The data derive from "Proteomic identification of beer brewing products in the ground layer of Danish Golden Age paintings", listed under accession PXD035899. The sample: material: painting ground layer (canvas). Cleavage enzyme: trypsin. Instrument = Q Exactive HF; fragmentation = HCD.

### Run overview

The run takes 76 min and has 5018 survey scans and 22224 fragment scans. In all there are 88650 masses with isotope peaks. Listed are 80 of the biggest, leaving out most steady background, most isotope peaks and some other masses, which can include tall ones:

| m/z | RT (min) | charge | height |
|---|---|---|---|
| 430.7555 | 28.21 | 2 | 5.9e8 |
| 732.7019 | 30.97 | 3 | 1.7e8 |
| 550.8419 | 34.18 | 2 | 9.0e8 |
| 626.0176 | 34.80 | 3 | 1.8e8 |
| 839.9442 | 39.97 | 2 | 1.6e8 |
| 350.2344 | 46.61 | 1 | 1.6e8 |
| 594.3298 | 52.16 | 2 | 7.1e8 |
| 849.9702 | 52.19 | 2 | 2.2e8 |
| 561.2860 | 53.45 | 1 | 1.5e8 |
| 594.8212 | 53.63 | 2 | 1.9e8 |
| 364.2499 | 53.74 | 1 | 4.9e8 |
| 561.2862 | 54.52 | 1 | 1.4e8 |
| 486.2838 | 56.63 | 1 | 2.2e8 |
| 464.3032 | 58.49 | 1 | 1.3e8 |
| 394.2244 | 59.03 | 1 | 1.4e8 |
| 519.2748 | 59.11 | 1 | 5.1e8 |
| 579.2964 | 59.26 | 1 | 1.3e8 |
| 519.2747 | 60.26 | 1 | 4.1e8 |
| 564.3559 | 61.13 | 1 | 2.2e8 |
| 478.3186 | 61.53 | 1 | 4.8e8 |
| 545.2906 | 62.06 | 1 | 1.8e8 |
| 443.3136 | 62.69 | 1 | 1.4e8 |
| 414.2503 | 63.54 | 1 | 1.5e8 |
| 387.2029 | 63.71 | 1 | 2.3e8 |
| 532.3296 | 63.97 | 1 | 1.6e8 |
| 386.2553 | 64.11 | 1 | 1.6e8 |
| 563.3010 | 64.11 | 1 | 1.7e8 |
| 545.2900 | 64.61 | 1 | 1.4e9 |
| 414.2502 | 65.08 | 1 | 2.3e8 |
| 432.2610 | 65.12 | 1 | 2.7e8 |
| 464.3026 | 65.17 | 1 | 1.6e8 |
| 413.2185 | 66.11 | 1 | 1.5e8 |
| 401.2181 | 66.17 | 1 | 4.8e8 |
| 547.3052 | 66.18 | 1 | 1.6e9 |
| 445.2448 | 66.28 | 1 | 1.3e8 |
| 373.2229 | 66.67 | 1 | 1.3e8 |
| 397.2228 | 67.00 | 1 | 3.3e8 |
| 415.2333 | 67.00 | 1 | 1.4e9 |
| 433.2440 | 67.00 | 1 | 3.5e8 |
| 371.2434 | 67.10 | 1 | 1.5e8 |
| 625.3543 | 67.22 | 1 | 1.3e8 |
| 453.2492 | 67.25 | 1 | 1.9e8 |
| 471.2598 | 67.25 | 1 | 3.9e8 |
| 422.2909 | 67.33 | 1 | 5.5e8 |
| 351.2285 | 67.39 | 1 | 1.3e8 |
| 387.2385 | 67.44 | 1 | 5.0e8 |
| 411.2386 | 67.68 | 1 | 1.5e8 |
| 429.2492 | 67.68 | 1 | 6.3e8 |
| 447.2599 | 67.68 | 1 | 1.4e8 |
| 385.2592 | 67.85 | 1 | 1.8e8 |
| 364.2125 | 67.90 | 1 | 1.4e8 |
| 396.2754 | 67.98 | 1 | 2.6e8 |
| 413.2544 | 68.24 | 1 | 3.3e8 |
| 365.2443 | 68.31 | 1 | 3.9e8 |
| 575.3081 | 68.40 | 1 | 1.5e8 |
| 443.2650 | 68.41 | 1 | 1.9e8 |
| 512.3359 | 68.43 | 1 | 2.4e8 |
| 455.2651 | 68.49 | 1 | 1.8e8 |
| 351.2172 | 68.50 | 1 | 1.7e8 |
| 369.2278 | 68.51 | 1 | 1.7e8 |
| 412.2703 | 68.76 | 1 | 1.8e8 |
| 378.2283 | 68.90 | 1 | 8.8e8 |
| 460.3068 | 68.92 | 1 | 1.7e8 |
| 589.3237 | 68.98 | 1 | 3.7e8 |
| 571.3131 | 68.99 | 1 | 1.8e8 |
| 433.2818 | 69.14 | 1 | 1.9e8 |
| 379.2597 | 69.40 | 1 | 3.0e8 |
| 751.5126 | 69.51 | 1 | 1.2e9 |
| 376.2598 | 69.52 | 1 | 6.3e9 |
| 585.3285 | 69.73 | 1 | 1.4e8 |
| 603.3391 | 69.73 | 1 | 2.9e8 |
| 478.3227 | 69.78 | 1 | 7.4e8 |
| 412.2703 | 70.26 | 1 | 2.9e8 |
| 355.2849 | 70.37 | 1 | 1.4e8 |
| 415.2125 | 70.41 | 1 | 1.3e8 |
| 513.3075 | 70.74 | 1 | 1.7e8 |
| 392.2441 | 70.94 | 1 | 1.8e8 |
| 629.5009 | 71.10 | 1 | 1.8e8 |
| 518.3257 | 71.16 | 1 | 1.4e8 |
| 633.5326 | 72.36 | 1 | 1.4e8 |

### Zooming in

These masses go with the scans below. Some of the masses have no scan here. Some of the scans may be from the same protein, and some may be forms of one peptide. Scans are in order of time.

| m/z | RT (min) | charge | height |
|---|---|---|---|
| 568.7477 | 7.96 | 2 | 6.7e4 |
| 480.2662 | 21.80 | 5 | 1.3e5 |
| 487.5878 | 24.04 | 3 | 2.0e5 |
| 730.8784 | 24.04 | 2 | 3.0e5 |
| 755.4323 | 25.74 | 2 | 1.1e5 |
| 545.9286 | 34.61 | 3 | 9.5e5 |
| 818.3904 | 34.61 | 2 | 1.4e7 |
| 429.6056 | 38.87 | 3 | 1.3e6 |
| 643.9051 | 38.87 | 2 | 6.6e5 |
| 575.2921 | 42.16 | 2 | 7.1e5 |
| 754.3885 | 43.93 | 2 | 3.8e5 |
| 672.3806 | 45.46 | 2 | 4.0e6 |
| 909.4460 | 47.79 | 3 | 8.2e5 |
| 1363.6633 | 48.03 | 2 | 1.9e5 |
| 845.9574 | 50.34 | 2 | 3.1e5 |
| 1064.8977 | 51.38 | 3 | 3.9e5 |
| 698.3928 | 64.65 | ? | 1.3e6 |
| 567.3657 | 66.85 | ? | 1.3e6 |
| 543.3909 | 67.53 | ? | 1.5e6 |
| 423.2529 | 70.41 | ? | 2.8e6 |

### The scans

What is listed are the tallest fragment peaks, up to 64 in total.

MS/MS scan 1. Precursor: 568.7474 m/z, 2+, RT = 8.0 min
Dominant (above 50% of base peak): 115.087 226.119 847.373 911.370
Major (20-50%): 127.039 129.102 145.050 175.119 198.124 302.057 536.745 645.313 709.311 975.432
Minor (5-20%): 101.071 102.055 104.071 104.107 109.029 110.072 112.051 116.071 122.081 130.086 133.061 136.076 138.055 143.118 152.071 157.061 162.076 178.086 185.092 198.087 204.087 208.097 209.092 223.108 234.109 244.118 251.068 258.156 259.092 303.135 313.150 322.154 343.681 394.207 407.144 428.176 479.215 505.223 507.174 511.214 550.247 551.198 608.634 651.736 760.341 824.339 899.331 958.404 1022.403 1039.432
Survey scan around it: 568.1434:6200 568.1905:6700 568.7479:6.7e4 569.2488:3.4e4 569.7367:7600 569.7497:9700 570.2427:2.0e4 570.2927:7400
Peak assignments: 101.07 (Imm-Q) | 175.12 (y1) | 198.12 (a2) | 209.09 (b2-NH3) | 226.12 (b2) | 258.16 (y2-CH4SO) | 313.15 (b3) | 322.15 (y2) | 428.18 (b4) | 511.21 (y8-H2O 2+) | 536.75 (prec-CH4SO 2+) | 645.31 (y5-CH4SO) | 709.31 (y5) | 760.34 (y6-CH4SO) | 824.34 (y6) | 847.37 (y7-CH4SO) | 911.37 (y7) | 975.43 (y8-CH4SO) | 1022.40 (y8-NH3) | 1039.43 (y8)
Candidates, best first:
* PQSDC(cam)QVM(ox)R: very strong
Protein: Gamma-gliadin (P08453, Triticum aestivum)

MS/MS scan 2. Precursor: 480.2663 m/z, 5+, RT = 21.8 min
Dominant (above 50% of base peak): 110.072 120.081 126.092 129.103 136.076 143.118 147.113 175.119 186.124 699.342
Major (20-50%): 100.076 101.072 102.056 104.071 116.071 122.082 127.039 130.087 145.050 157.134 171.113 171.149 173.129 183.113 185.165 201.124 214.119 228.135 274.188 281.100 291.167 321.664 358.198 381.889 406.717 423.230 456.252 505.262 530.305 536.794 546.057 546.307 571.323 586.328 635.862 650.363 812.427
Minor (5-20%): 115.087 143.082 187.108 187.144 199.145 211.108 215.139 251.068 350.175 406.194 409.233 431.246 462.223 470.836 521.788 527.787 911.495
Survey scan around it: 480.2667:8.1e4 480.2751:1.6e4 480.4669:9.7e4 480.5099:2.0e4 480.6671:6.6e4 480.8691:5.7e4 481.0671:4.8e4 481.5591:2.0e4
Peak assignments: -
Candidates, best first: no confident match

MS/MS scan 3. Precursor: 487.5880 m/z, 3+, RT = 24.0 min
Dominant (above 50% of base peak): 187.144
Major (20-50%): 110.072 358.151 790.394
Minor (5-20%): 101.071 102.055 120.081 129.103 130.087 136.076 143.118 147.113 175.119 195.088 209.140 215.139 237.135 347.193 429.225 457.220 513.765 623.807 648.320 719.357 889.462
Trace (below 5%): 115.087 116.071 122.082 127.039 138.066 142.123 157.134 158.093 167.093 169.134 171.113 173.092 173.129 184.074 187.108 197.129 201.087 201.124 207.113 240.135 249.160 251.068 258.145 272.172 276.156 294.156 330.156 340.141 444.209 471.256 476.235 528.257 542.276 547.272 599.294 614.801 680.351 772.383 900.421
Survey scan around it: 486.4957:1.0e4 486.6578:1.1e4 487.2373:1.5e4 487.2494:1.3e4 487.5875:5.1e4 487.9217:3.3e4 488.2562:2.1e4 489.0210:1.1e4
Peak assignments: 102.06 (Imm-E) | 110.07 (Imm-H) | 129.10 (y1-H2O) | 130.09 (y1-NH3) | 136.08 (Imm-Y) | 143.12 (internal VA-CO) | 147.11 (y1) | 167.09 (internal GH-CO) | 171.11 (internal VA) | 173.09 (internal AT) | 187.14 (a2) | 195.09 (internal GH) | 197.13 (b2-H2O) | 201.09 (internal AE) | 209.14 (internal HV-CO) | 215.14 (b2) | 237.14 (internal HV) | 258.15 (y2-H2O) | 276.16 (y2) | 294.16 (internal GHV) | 347.19 (y3) | 358.15 (internal YGH) | 457.22 (internal YGHV) | 476.24 (y4) | 513.77 (y10 2+) | 542.28 (y11 2+) | 547.27 (y5) | 614.80 (y12-H2O 2+) | 623.81 (y12 2+) | 648.32 (y6) | 680.35 (y13 2+) | 719.36 (y7) | 772.38 (y8-H2O) | 790.39 (y8) | 889.46 (y9)
Candidates, best first:
* TLYGHVAATAEAEK: very strong
Protein: Protoplast secreted protein 2 (PST2, Q12335, Saccharomyces cerevisiae)

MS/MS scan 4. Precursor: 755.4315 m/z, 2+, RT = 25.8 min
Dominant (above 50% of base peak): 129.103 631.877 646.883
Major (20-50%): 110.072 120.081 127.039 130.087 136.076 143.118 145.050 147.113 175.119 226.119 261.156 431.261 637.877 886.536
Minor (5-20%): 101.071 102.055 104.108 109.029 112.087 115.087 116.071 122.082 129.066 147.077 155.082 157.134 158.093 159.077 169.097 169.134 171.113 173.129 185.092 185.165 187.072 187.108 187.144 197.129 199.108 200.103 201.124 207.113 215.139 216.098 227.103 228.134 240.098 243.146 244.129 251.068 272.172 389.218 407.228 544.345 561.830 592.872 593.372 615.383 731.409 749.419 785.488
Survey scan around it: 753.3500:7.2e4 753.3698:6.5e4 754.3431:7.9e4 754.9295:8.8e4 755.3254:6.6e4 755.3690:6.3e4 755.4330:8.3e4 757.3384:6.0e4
Peak assignments: -
Candidates, best first: none found

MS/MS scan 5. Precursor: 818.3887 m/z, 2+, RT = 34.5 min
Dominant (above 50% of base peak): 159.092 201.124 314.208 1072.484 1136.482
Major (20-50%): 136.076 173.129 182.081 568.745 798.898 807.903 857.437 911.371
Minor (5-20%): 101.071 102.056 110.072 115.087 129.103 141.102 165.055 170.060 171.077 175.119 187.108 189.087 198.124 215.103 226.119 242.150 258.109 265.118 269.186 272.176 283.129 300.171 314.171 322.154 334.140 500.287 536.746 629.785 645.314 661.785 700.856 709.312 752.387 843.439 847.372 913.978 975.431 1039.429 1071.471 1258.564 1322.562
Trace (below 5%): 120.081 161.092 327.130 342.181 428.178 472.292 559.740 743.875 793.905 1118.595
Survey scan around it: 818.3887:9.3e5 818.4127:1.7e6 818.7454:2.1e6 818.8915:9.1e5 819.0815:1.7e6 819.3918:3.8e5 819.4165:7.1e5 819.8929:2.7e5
Against scan 1, the neutral mass is about 499.28 Da heavier. Recurring here: scan 1's y1, y2, y5, y7 and y8.
Peak assignments: 101.07 (Imm-Q) | 159.09 (Imm-W) | 173.13 (a2) | 175.12 (y1) | 198.12 (internal PQ-CO) | 201.12 (b2) | 226.12 (internal PQ) | 272.18 (internal IW-CO) | 300.17 (internal IW) | 314.21 (b3) | 322.15 (y2) | 428.18 (internal PQSD) | 472.29 (a4) | 500.29 (b4) | 536.75 (y9-CH4SO 2+) | 559.74 (y9-H2O 2+) | 568.75 (y9 2+) | 629.79 (y10-CH4SO 2+) | 645.31 (y5-CH4SO) | 661.79 (y10 2+) | 709.31 (y5) | 847.37 (y7-CH4SO) | 911.37 (y7) | 975.43 (y8-CH4SO) | 1039.43 (y8) | 1072.48 (y9-CH4SO) | 1136.48 (y9) | 1258.56 (y10-CH4SO) | 1322.56 (y10)
Candidates, best first:
* SIIWPQSDC(cam)QVM(ox)R: very strong
Protein: Gamma-gliadin (P08453, Triticum aestivum)

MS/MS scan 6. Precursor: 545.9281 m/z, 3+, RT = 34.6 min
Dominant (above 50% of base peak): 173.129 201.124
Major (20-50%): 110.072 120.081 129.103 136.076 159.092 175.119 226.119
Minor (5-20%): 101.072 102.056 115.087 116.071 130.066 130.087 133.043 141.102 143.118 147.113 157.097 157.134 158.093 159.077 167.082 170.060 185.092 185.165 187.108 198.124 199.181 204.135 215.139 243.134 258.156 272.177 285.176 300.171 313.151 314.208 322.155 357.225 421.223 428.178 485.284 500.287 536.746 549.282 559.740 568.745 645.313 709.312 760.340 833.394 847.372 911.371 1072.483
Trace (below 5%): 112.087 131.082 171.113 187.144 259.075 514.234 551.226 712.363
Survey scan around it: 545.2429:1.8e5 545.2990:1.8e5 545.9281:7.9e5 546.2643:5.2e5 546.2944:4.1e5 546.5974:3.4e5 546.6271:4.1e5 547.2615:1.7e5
The same neutral mass as scan 5, in a different charge state and at about the same time. The peaks in common include that scan's b2, b3, b4, y1, y2, y5, y7 and y9 2+.
Peak assignments: 101.07 (Imm-Q) | 112.09 (Imm-R-NH3) | 133.04 (Imm-C(cam)) | 158.09 (y1-NH3) | 159.09 (Imm-W) | 173.13 (a2) | 175.12 (y1) | 201.12 (b2) | 258.16 (y2-CH4SO) | 313.15 (internal PQS) | 314.21 (b3) | 322.16 (y2) | 357.23 (y3-CH4SO) | 421.22 (y3) | 428.18 (internal PQSD) | 485.28 (y4-CH4SO) | 500.29 (b4) | 536.75 (y9-CH4SO 2+) | 549.28 (y4) | 559.74 (y9-H2O 2+) | 568.75 (y9 2+) | 645.31 (y5-CH4SO) | 709.31 (y5) | 760.34 (y6-CH4SO) | 847.37 (y7-CH4SO) | 911.37 (y7) | 1072.48 (y9-CH4SO)
Candidates, best first:
* SIIWPQSDC(cam)QVM(ox)R: very strong
Protein: Gamma-gliadin (P08453, Triticum aestivum)

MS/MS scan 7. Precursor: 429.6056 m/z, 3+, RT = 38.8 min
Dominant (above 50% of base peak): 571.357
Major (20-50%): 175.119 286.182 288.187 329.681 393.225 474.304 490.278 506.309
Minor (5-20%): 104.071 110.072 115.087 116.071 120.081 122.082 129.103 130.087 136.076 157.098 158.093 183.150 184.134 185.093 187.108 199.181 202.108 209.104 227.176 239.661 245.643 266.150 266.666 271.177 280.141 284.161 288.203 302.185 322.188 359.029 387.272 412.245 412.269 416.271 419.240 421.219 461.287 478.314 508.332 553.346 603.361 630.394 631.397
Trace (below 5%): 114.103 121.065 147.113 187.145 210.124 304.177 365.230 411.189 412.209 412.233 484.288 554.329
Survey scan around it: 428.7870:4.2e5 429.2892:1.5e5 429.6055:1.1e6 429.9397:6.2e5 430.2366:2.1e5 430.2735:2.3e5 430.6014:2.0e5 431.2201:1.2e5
Peak assignments: 110.07 (Imm-H) | 157.10 (internal PS-CO) | 158.09 (y1-NH3) | 175.12 (y1) | 185.09 (internal PS) | 187.11 (internal SV) | 209.10 (internal AH) | 266.15 (internal PSV-H2O) | 271.18 (y2-NH3) | 280.14 (internal AHA) | 284.16 (internal PSV) | 286.18 (y5 2+) | 288.20 (y2) | 302.19 (b6 2+) | 304.18 (b3-H2O) | 322.19 (b3) | 365.23 (a4) | 387.27 (y3) | 393.23 (b4) | 419.24 (internal HALP) | 474.30 (y4) | 478.31 (a5) | 506.31 (b5) | 553.35 (y5-H2O) | 554.33 (y5-NH3) | 571.36 (y5) | 603.36 (b6)
Candidates, best first:
* IAHALPLPSVLR: very strong
Protein: Pyrophosphate--fructose 6-phosphate 1-phosphotransferase subunit beta (LOC123149506, A0A1D6D1Q3, Triticum aestivum)

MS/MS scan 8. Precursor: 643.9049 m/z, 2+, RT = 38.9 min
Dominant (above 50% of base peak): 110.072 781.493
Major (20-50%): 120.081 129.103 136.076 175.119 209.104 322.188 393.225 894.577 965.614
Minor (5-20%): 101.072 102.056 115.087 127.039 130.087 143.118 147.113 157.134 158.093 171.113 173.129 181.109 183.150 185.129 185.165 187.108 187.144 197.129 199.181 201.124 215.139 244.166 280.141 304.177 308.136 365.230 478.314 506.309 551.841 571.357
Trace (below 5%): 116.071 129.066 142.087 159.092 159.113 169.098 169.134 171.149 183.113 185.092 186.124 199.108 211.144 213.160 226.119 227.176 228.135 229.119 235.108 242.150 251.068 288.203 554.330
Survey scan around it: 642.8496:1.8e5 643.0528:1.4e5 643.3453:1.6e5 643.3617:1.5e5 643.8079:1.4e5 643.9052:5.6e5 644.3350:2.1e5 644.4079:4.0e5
The same neutral mass as scan 7, in a different charge state and at about the same time. The peaks in common include scan 7's b3, b4, b5, y1, y2 and y5.
Peak assignments: 110.07 (Imm-H) | 157.13 (a2) | 158.09 (y1-NH3) | 159.11 (internal SV-CO) | 169.10 (internal SV-H2O) | 175.12 (y1) | 181.11 (internal AH-CO) | 183.15 (internal LP-CO) | 185.09 (internal PS) | 185.13 (b2) | 185.17 (internal VL-CO) | 187.11 (internal SV) | 209.10 (internal AH) | 211.14 (internal LP) | 213.16 (internal VL) | 280.14 (internal AHA) | 288.20 (y2) | 304.18 (b3-H2O) | 322.19 (b3) | 365.23 (a4) | 393.23 (b4) | 478.31 (a5) | 506.31 (b5) | 551.84 (y10 2+) | 554.33 (y5-NH3) | 571.36 (y5) | 781.49 (y7) | 894.58 (y8) | 965.61 (y9)
Candidates, best first:
* IAHALPLPSVLR: very strong
Protein: Pyrophosphate--fructose 6-phosphate 1-phosphotransferase subunit beta (LOC123149506, A0A1D6D1Q3, Triticum aestivum)

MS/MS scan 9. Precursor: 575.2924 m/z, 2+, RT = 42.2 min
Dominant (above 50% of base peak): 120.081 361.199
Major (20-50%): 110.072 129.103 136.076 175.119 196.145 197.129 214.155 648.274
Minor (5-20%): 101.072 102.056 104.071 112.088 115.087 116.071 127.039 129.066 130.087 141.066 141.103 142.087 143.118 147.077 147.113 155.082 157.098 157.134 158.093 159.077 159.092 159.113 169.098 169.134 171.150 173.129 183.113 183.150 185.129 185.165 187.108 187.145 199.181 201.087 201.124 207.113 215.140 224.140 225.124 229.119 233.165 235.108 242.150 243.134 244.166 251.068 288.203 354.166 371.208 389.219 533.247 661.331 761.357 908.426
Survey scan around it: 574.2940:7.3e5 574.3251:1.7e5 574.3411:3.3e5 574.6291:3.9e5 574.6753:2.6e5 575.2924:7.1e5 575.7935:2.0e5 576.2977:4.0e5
Peak assignments: 101.07 (a1) | 112.09 (Imm-R-NH3) | 120.08 (Imm-F) | 158.09 (y1-NH3) | 159.09 (Imm-W) | 175.12 (y1) | 201.12 (internal ID-CO) | 214.16 (a2) | 224.14 (b2-H2O) | 225.12 (b2-NH3) | 229.12 (internal ID) | 242.15 (b2) | 361.20 (y2) | 371.21 (b3-H2O) | 389.22 (b3) | 533.25 (y4) | 648.27 (y5) | 761.36 (y6) | 908.43 (y7)
Candidates, best first:
* QLFIDGDWR: very strong
Protein: betaine-aldehyde dehydrogenase (CFC21_094390, A0A9R1MWC7, Triticum aestivum)

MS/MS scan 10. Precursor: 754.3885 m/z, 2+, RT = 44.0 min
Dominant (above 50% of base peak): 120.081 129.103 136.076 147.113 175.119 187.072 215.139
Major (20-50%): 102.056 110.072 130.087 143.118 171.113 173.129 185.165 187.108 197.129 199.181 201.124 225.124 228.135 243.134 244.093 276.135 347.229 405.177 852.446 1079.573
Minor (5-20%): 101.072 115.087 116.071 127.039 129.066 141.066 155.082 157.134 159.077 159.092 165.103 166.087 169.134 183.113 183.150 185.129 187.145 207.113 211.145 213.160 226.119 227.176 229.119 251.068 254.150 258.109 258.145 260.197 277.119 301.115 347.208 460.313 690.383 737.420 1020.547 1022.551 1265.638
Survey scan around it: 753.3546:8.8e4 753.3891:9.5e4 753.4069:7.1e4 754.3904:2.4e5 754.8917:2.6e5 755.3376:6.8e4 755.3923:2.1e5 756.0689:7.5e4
Peak assignments: 102.06 (a1) | 129.10 (y1-H2O) | 130.09 (y1-NH3) | 136.08 (Imm-Y) | 147.11 (y1) | 215.14 (a2) | 225.12 (b2-H2O) | 228.14 (internal GGI) | 243.13 (b2) | 244.09 (internal GEG) | 260.20 (y2) | 301.12 (internal GEGG) | 347.23 (y3) | 460.31 (y4) | 737.42 (y6) | 852.45 (y7) | 1022.55 (y9) | 1079.57 (y10) | 1265.64 (y12)
Candidates, best first:
* ELGEGGIDNYLSIK: very strong
Protein: betaine-aldehyde dehydrogenase (CFC21_094390, A0A9R1MWC7, Triticum aestivum)

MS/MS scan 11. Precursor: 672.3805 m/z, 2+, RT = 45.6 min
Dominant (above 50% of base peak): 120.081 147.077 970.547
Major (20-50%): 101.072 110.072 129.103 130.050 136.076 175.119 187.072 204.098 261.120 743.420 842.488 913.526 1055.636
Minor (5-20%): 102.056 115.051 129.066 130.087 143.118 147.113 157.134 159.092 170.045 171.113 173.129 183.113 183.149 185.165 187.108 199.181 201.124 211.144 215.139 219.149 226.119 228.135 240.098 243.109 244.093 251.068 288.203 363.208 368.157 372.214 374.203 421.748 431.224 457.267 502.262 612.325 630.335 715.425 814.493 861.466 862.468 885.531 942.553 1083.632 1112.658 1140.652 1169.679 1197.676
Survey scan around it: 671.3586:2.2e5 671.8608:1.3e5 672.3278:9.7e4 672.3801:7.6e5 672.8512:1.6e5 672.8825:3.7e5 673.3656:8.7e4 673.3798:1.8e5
Peak assignments: 101.07 (Imm-Q) | 115.05 (internal GG) | 120.08 (Imm-F) | 129.07 (y1-H2O) | 130.05 (y1-NH3) | 143.12 (internal VA-CO) | 147.08 (y1) | 171.11 (internal VA) | 173.13 (internal SI-CO) | 183.11 (internal SI-H2O) | 187.07 (y2-NH3) | 201.12 (internal SI) | 204.10 (y2) | 228.14 (internal VAG) | 243.11 (y3-H2O) | 244.09 (y3-NH3) | 261.12 (y3) | 363.21 (b7-H2O 2+) | 372.21 (b7 2+) | 374.20 (y4) | 421.75 (b8 2+) | 431.22 (y5) | 457.27 (b9 2+) | 502.26 (y6) | 612.33 (b6-H2O) | 630.34 (b6) | 715.43 (a7) | 743.42 (b7) | 814.49 (a8) | 842.49 (b8) | 885.53 (a9) | 913.53 (b9) | 942.55 (a10) | 970.55 (b10) | 1055.64 (a11) | 1083.63 (b11) | 1112.66 (a12) | 1140.65 (b12) | 1169.68 (a13) | 1197.68 (b13)
Candidates, best first:
* RAPFASIVAGIGGQ: very strong
Protein: Gamma-gliadin (P08453, Triticum aestivum)

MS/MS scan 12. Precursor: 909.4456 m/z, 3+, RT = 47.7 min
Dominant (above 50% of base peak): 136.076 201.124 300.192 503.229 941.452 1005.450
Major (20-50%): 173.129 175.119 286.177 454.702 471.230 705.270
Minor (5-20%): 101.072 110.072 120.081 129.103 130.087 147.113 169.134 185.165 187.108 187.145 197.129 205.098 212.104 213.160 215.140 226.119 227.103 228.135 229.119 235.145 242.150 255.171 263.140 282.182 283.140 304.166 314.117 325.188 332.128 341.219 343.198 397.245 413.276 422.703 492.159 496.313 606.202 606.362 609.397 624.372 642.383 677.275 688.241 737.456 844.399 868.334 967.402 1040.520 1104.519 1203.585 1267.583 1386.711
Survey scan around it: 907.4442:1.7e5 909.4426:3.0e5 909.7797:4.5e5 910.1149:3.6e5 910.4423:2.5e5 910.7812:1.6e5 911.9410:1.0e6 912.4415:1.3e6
Peak assignments: 101.07 (Imm-Q) | 136.08 (Imm-Y) | 169.13 (internal VP-CO) | 173.13 (a2) | 175.12 (y1) | 185.17 (internal LV-CO) | 187.15 (internal TL-CO) | 197.13 (internal VP) | 201.12 (b2) | 213.16 (internal LV) | 215.14 (internal TL) | 227.10 (internal PE) | 235.15 (internal VY-CO) | 242.15 (internal LQ) | 263.14 (internal VY) | 282.18 (b3-H2O) | 300.19 (b3) | 314.12 (internal PSM(ox)-H2O) | 325.19 (internal LQT-H2O) | 332.13 (internal PSM(ox)) | 341.22 (internal VLQ) | 343.20 (internal LQT) | 413.28 (b4) | 422.70 (y7-CH4SO 2+) | 454.70 (y7 2+) | 471.23 (y8-CH4SO 2+) | 492.16 (internal PSM(ox)C(cam)) | 503.23 (y8 2+) | 606.20 (internal PSM(ox)C(cam)N) | 624.37 (b6-H2O) | 642.38 (b6) | 705.27 (internal PSM(ox)C(cam)NV) | 737.46 (b7-H2O) | 844.40 (y7-CH4SO) | 941.45 (y8-CH4SO) | 1005.45 (y8) | 1040.52 (y9-CH4SO) | 1104.52 (y9) | 1203.59 (y10-CH4SO) | 1267.58 (y10)
Candidates, best first:
* SLVLQTLPSM(ox)C(cam)NVYVPPEC(cam)SIM(ox)R: strong
Protein: Gamma-gliadin (P08453, Triticum aestivum)

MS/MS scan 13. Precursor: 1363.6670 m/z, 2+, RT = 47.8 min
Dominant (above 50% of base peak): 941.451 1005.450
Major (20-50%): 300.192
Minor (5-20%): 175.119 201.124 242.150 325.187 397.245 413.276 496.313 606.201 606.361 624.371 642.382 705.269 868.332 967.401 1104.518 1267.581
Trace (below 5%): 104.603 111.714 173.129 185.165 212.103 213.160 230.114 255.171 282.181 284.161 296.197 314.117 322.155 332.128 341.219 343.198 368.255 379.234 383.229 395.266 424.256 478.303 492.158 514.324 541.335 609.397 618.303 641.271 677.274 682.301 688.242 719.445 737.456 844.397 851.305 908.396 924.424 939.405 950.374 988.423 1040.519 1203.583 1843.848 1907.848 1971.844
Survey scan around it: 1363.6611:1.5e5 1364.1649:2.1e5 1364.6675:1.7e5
Same neutral mass as scan 12, in a different charge state and at about the same time. Recurring here: scan 12's b2, b3, b4, b6, y1, y8, y9 and y10.
Peak assignments: 173.13 (a2) | 175.12 (y1) | 185.17 (internal LV-CO) | 201.12 (b2) | 212.10 (internal QT-H2O) | 213.16 (internal LV) | 230.11 (internal QT) | 242.15 (internal LQ) | 282.18 (b3-H2O) | 300.19 (b3) | 314.12 (internal PSM(ox)-H2O) | 322.16 (y2) | 325.19 (internal LQT-H2O) | 332.13 (internal PSM(ox)) | 341.22 (internal VLQ) | 343.20 (internal LQT) | 395.27 (b4-H2O) | 413.28 (b4) | 492.16 (internal PSM(ox)C(cam)) | 541.34 (b5) | 606.20 (internal PSM(ox)C(cam)N) | 618.30 (y5-CH4SO) | 624.37 (b6-H2O) | 642.38 (b6) | 682.30 (y5) | 705.27 (internal PSM(ox)C(cam)NV) | 737.46 (b7-H2O) | 844.40 (y7-CH4SO) | 908.40 (y7) | 941.45 (y8-CH4SO) | 988.42 (y8-NH3) | 1005.45 (y8) | 1040.52 (y9-CH4SO) | 1104.52 (y9) | 1203.58 (y10-CH4SO) | 1267.58 (y10) | 1907.85 (y16-CH4SO) | 1971.84 (y16)
Candidates, best first:
* SLVLQTLPSM(ox)C(cam)NVYVPPEC(cam)SIM(ox)R: very strong
Protein: Gamma-gliadin (P08453, Triticum aestivum)

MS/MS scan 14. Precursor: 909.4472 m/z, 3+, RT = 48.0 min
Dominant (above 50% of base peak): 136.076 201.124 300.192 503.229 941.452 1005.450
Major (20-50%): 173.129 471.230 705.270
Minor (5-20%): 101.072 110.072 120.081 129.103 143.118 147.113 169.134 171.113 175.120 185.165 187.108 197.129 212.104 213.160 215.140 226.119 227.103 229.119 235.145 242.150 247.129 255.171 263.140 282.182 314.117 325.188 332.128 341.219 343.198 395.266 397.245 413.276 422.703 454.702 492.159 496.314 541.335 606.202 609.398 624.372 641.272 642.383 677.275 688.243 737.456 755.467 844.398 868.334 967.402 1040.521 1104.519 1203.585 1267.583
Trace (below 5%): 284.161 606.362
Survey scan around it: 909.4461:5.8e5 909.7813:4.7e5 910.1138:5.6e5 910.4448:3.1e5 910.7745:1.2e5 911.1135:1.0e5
Same neutral mass as scan 13, in a different charge state and at about the same time. Shared peaks include that scan's b3, b4, b5, b6, y1, y8, y9 and y10.
Peak assignments: 101.07 (Imm-Q) | 136.08 (Imm-Y) | 169.13 (internal VP-CO) | 173.13 (a2) | 175.12 (y1) | 185.17 (internal LV-CO) | 197.13 (internal VP) | 201.12 (b2) | 213.16 (internal LV) | 215.14 (internal TL) | 227.10 (internal PE) | 235.15 (internal VY-CO) | 242.15 (internal LQ) | 263.14 (internal VY) | 282.18 (b3-H2O) | 300.19 (b3) | 314.12 (internal PSM(ox)-H2O) | 325.19 (internal LQT-H2O) | 332.13 (internal PSM(ox)) | 341.22 (internal VLQ) | 343.20 (internal LQT) | 395.27 (b4-H2O) | 413.28 (b4) | 422.70 (y7-CH4SO 2+) | 454.70 (y7 2+) | 471.23 (y8-CH4SO 2+) | 492.16 (internal PSM(ox)C(cam)) | 503.23 (y8 2+) | 541.34 (b5) | 606.20 (internal PSM(ox)C(cam)N) | 624.37 (b6-H2O) | 642.38 (b6) | 705.27 (internal PSM(ox)C(cam)NV) | 737.46 (b7-H2O) | 755.47 (b7) | 844.40 (y7-CH4SO) | 941.45 (y8-CH4SO) | 1005.45 (y8) | 1040.52 (y9-CH4SO) | 1104.52 (y9) | 1203.59 (y10-CH4SO) | 1267.58 (y10)
Candidates, best first:
* SLVLQTLPSM(ox)C(cam)NVYVPPEC(cam)SIM(ox)R: very strong
Protein: Gamma-gliadin (P08453, Triticum aestivum)

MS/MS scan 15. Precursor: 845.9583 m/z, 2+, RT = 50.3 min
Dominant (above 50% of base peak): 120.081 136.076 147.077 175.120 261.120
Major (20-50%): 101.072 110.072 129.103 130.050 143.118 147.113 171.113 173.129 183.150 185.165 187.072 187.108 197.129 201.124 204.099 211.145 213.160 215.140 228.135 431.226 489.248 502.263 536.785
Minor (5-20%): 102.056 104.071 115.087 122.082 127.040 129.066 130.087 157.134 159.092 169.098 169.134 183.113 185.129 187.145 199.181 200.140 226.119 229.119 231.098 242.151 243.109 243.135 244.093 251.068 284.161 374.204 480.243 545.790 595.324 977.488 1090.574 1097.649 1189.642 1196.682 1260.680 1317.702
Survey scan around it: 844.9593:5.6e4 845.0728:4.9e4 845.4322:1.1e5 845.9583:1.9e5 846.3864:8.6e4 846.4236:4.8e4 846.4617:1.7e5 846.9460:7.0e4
Relative to scan 11, this peptide measures about 347.16 Da heavier. The peaks in common include scan 11's y1, y2, y3, y4, y5 and y6. Moved by the same mass, divided by the ion's charge: scan 11's b6 to 977.49 (b9 here), b7 to 1090.57 (b10 here), b7 2+ to 545.79 (b10 2+ here), b8 to 1189.64 (b11 here), b8 2+ to 595.32 (b11 2+ here).
Peak assignments: 101.07 (Imm-Q) | 120.08 (Imm-F) | 129.07 (y1-H2O) | 130.05 (y1-NH3) | 143.12 (internal VA-CO) | 147.08 (y1) | 169.10 (internal AP) | 171.11 (internal VA) | 173.13 (a2) | 183.11 (b2-H2O) | 185.17 (internal IV-CO) | 187.07 (y2-NH3) | 201.12 (b2) | 204.10 (y2) | 213.16 (internal IV) | 228.14 (internal VAG) | 242.15 (internal AGI) | 243.11 (y3-H2O) | 244.09 (y3-NH3) | 261.12 (y3) | 284.16 (b3-CH4SO) | 374.20 (y4) | 431.23 (y5) | 480.24 (b9-H2O 2+) | 489.25 (b9 2+) | 502.26 (y6) | 536.79 (b10-H2O 2+) | 545.79 (b10 2+) | 595.32 (b11 2+) | 977.49 (b9) | 1090.57 (b10) | 1189.64 (b11) | 1196.68 (b12-CH4SO) | 1260.68 (b12) | 1317.70 (b13)
Candidates, best first:
* SIM(ox)RAPFASIVAGIGGQ: moderate
* SIMRAP(ox)FASIVAGIGGQ: very weak
Protein: Gamma-gliadin (P08453, Triticum aestivum)

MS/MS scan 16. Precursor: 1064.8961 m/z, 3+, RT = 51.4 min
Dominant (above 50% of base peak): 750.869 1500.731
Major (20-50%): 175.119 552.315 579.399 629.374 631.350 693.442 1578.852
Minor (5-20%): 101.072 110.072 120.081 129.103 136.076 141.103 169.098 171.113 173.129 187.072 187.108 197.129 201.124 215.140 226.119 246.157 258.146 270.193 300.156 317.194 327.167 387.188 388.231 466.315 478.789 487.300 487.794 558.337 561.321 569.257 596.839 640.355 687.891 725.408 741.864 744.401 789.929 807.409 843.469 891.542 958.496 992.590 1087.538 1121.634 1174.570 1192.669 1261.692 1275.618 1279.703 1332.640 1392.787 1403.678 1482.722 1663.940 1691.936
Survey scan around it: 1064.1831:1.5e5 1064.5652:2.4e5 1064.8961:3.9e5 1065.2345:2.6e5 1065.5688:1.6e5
Peak assignments: 141.10 (internal PA-CO) | 169.10 (internal PA) | 171.11 (internal IG) | 173.13 (internal SI-CO) | 175.12 (y1) | 187.07 (internal GE) | 197.13 (internal PV) | 201.12 (internal SI) | 226.12 (internal PAG) | 246.16 (y2) | 258.15 (internal SIG) | 270.19 (b2) | 300.16 (internal PTT) | 317.19 (y3) | 327.17 (internal PAGT) | 387.19 (internal SIGE) | 388.23 (y4) | 466.32 (b4) | 487.30 (y5) | 487.79 (b9-H2O 2+) | 552.32 (b10-H2O 2+) | 558.34 (y6) | 561.32 (b10 2+) | 579.40 (b5) | 596.84 (b11 2+) | 629.37 (y7) | 631.35 (b12-H2O 2+) | 640.36 (b12 2+) | 687.89 (b13-H2O 2+) | 693.44 (b6) | 725.41 (b14 2+) | 741.86 (y16-H2O 2+) | 744.40 (y8) | 750.87 (y16 2+) | 789.93 (b15 2+) | 807.41 (y17 2+) | 843.47 (y9) | 891.54 (b8) | 958.50 (y10) | 992.59 (b9) | 1087.54 (y11) | 1121.63 (b10) | 1174.57 (y12) | 1192.67 (b11) | 1261.69 (b12-H2O) | 1275.62 (y13) | 1279.70 (b12) | 1332.64 (y14) | 1392.79 (b13) | 1403.68 (y15) | 1482.72 (y16-H2O) | 1500.73 (y16) | 1578.85 (b15) | 1663.94 (a16) | 1691.94 (b16)
Candidates, best first:
* RLPVINPTTEASIGEIPAGTSEDVDAAVAAAR isolated at M+1: very strong
Protein: betaine-aldehyde dehydrogenase (CFC21_094390, A0A9R1MWC7, Triticum aestivum)

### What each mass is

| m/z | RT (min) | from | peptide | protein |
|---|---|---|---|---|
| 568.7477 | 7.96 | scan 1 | PQSDC(cam)QVM(ox)R | Gamma-gliadin (P08453) |
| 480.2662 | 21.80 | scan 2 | unknown | - |
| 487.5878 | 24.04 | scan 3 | TLYGHVAATAEAEK | PST2 |
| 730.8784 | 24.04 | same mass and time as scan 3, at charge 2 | TLYGHVAATAEAEK | PST2 |
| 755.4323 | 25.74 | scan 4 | unknown | - |
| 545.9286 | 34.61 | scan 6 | SIIWPQSDC(cam)QVM(ox)R | Gamma-gliadin (P08453) |
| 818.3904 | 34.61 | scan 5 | SIIWPQSDC(cam)QVM(ox)R | Gamma-gliadin (P08453) |
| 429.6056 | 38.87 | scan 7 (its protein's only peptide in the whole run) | IAHALPLPSVLR | Pyrophosphate--fructose 6-phosphate 1-phosphotransferase subunit beta (A0A1D6D1Q3) (rests on one peptide) |
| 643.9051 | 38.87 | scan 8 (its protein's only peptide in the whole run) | IAHALPLPSVLR | Pyrophosphate--fructose 6-phosphate 1-phosphotransferase subunit beta (A0A1D6D1Q3) (rests on one peptide) |
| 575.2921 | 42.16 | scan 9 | QLFIDGDWR | betaine-aldehyde dehydrogenase (A0A9R1MWC7) |
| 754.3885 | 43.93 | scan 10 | ELGEGGIDNYLSIK | betaine-aldehyde dehydrogenase (A0A9R1MWC7) |
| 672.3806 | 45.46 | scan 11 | RAPFASIVAGIGGQ | Gamma-gliadin (P08453) |
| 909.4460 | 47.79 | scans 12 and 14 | SLVLQTLPSM(ox)C(cam)NVYVPPEC(cam)SIM(ox)R | Gamma-gliadin (P08453) |
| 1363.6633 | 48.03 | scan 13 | SLVLQTLPSM(ox)C(cam)NVYVPPEC(cam)SIM(ox)R | Gamma-gliadin (P08453) |
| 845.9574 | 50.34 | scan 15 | SIM(ox)RAPFASIVAGIGGQ (site uncertain) | Gamma-gliadin (P08453) |
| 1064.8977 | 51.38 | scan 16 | RLPVINPTTEASIGEIPAGTSEDVDAAVAAAR isolated at M+1 | betaine-aldehyde dehydrogenase (A0A9R1MWC7) |
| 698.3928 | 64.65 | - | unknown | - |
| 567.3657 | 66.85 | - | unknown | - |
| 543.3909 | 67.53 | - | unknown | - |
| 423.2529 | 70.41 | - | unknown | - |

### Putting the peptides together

- Scans 1, 5, 6, 11, 12, 13, 14 and 15: 5 peptides of Gamma-gliadin (P08453, Triticum aestivum). These scans cover residues 203-215 and 292-327 of its 327 residues.
- Scans 9, 10 and 16: 3 peptides of betaine-aldehyde dehydrogenase (CFC21_094390, A0A9R1MWC7, Triticum aestivum). These scans cover residues 11-19, 26-57 and 471-484 of its 503 residues.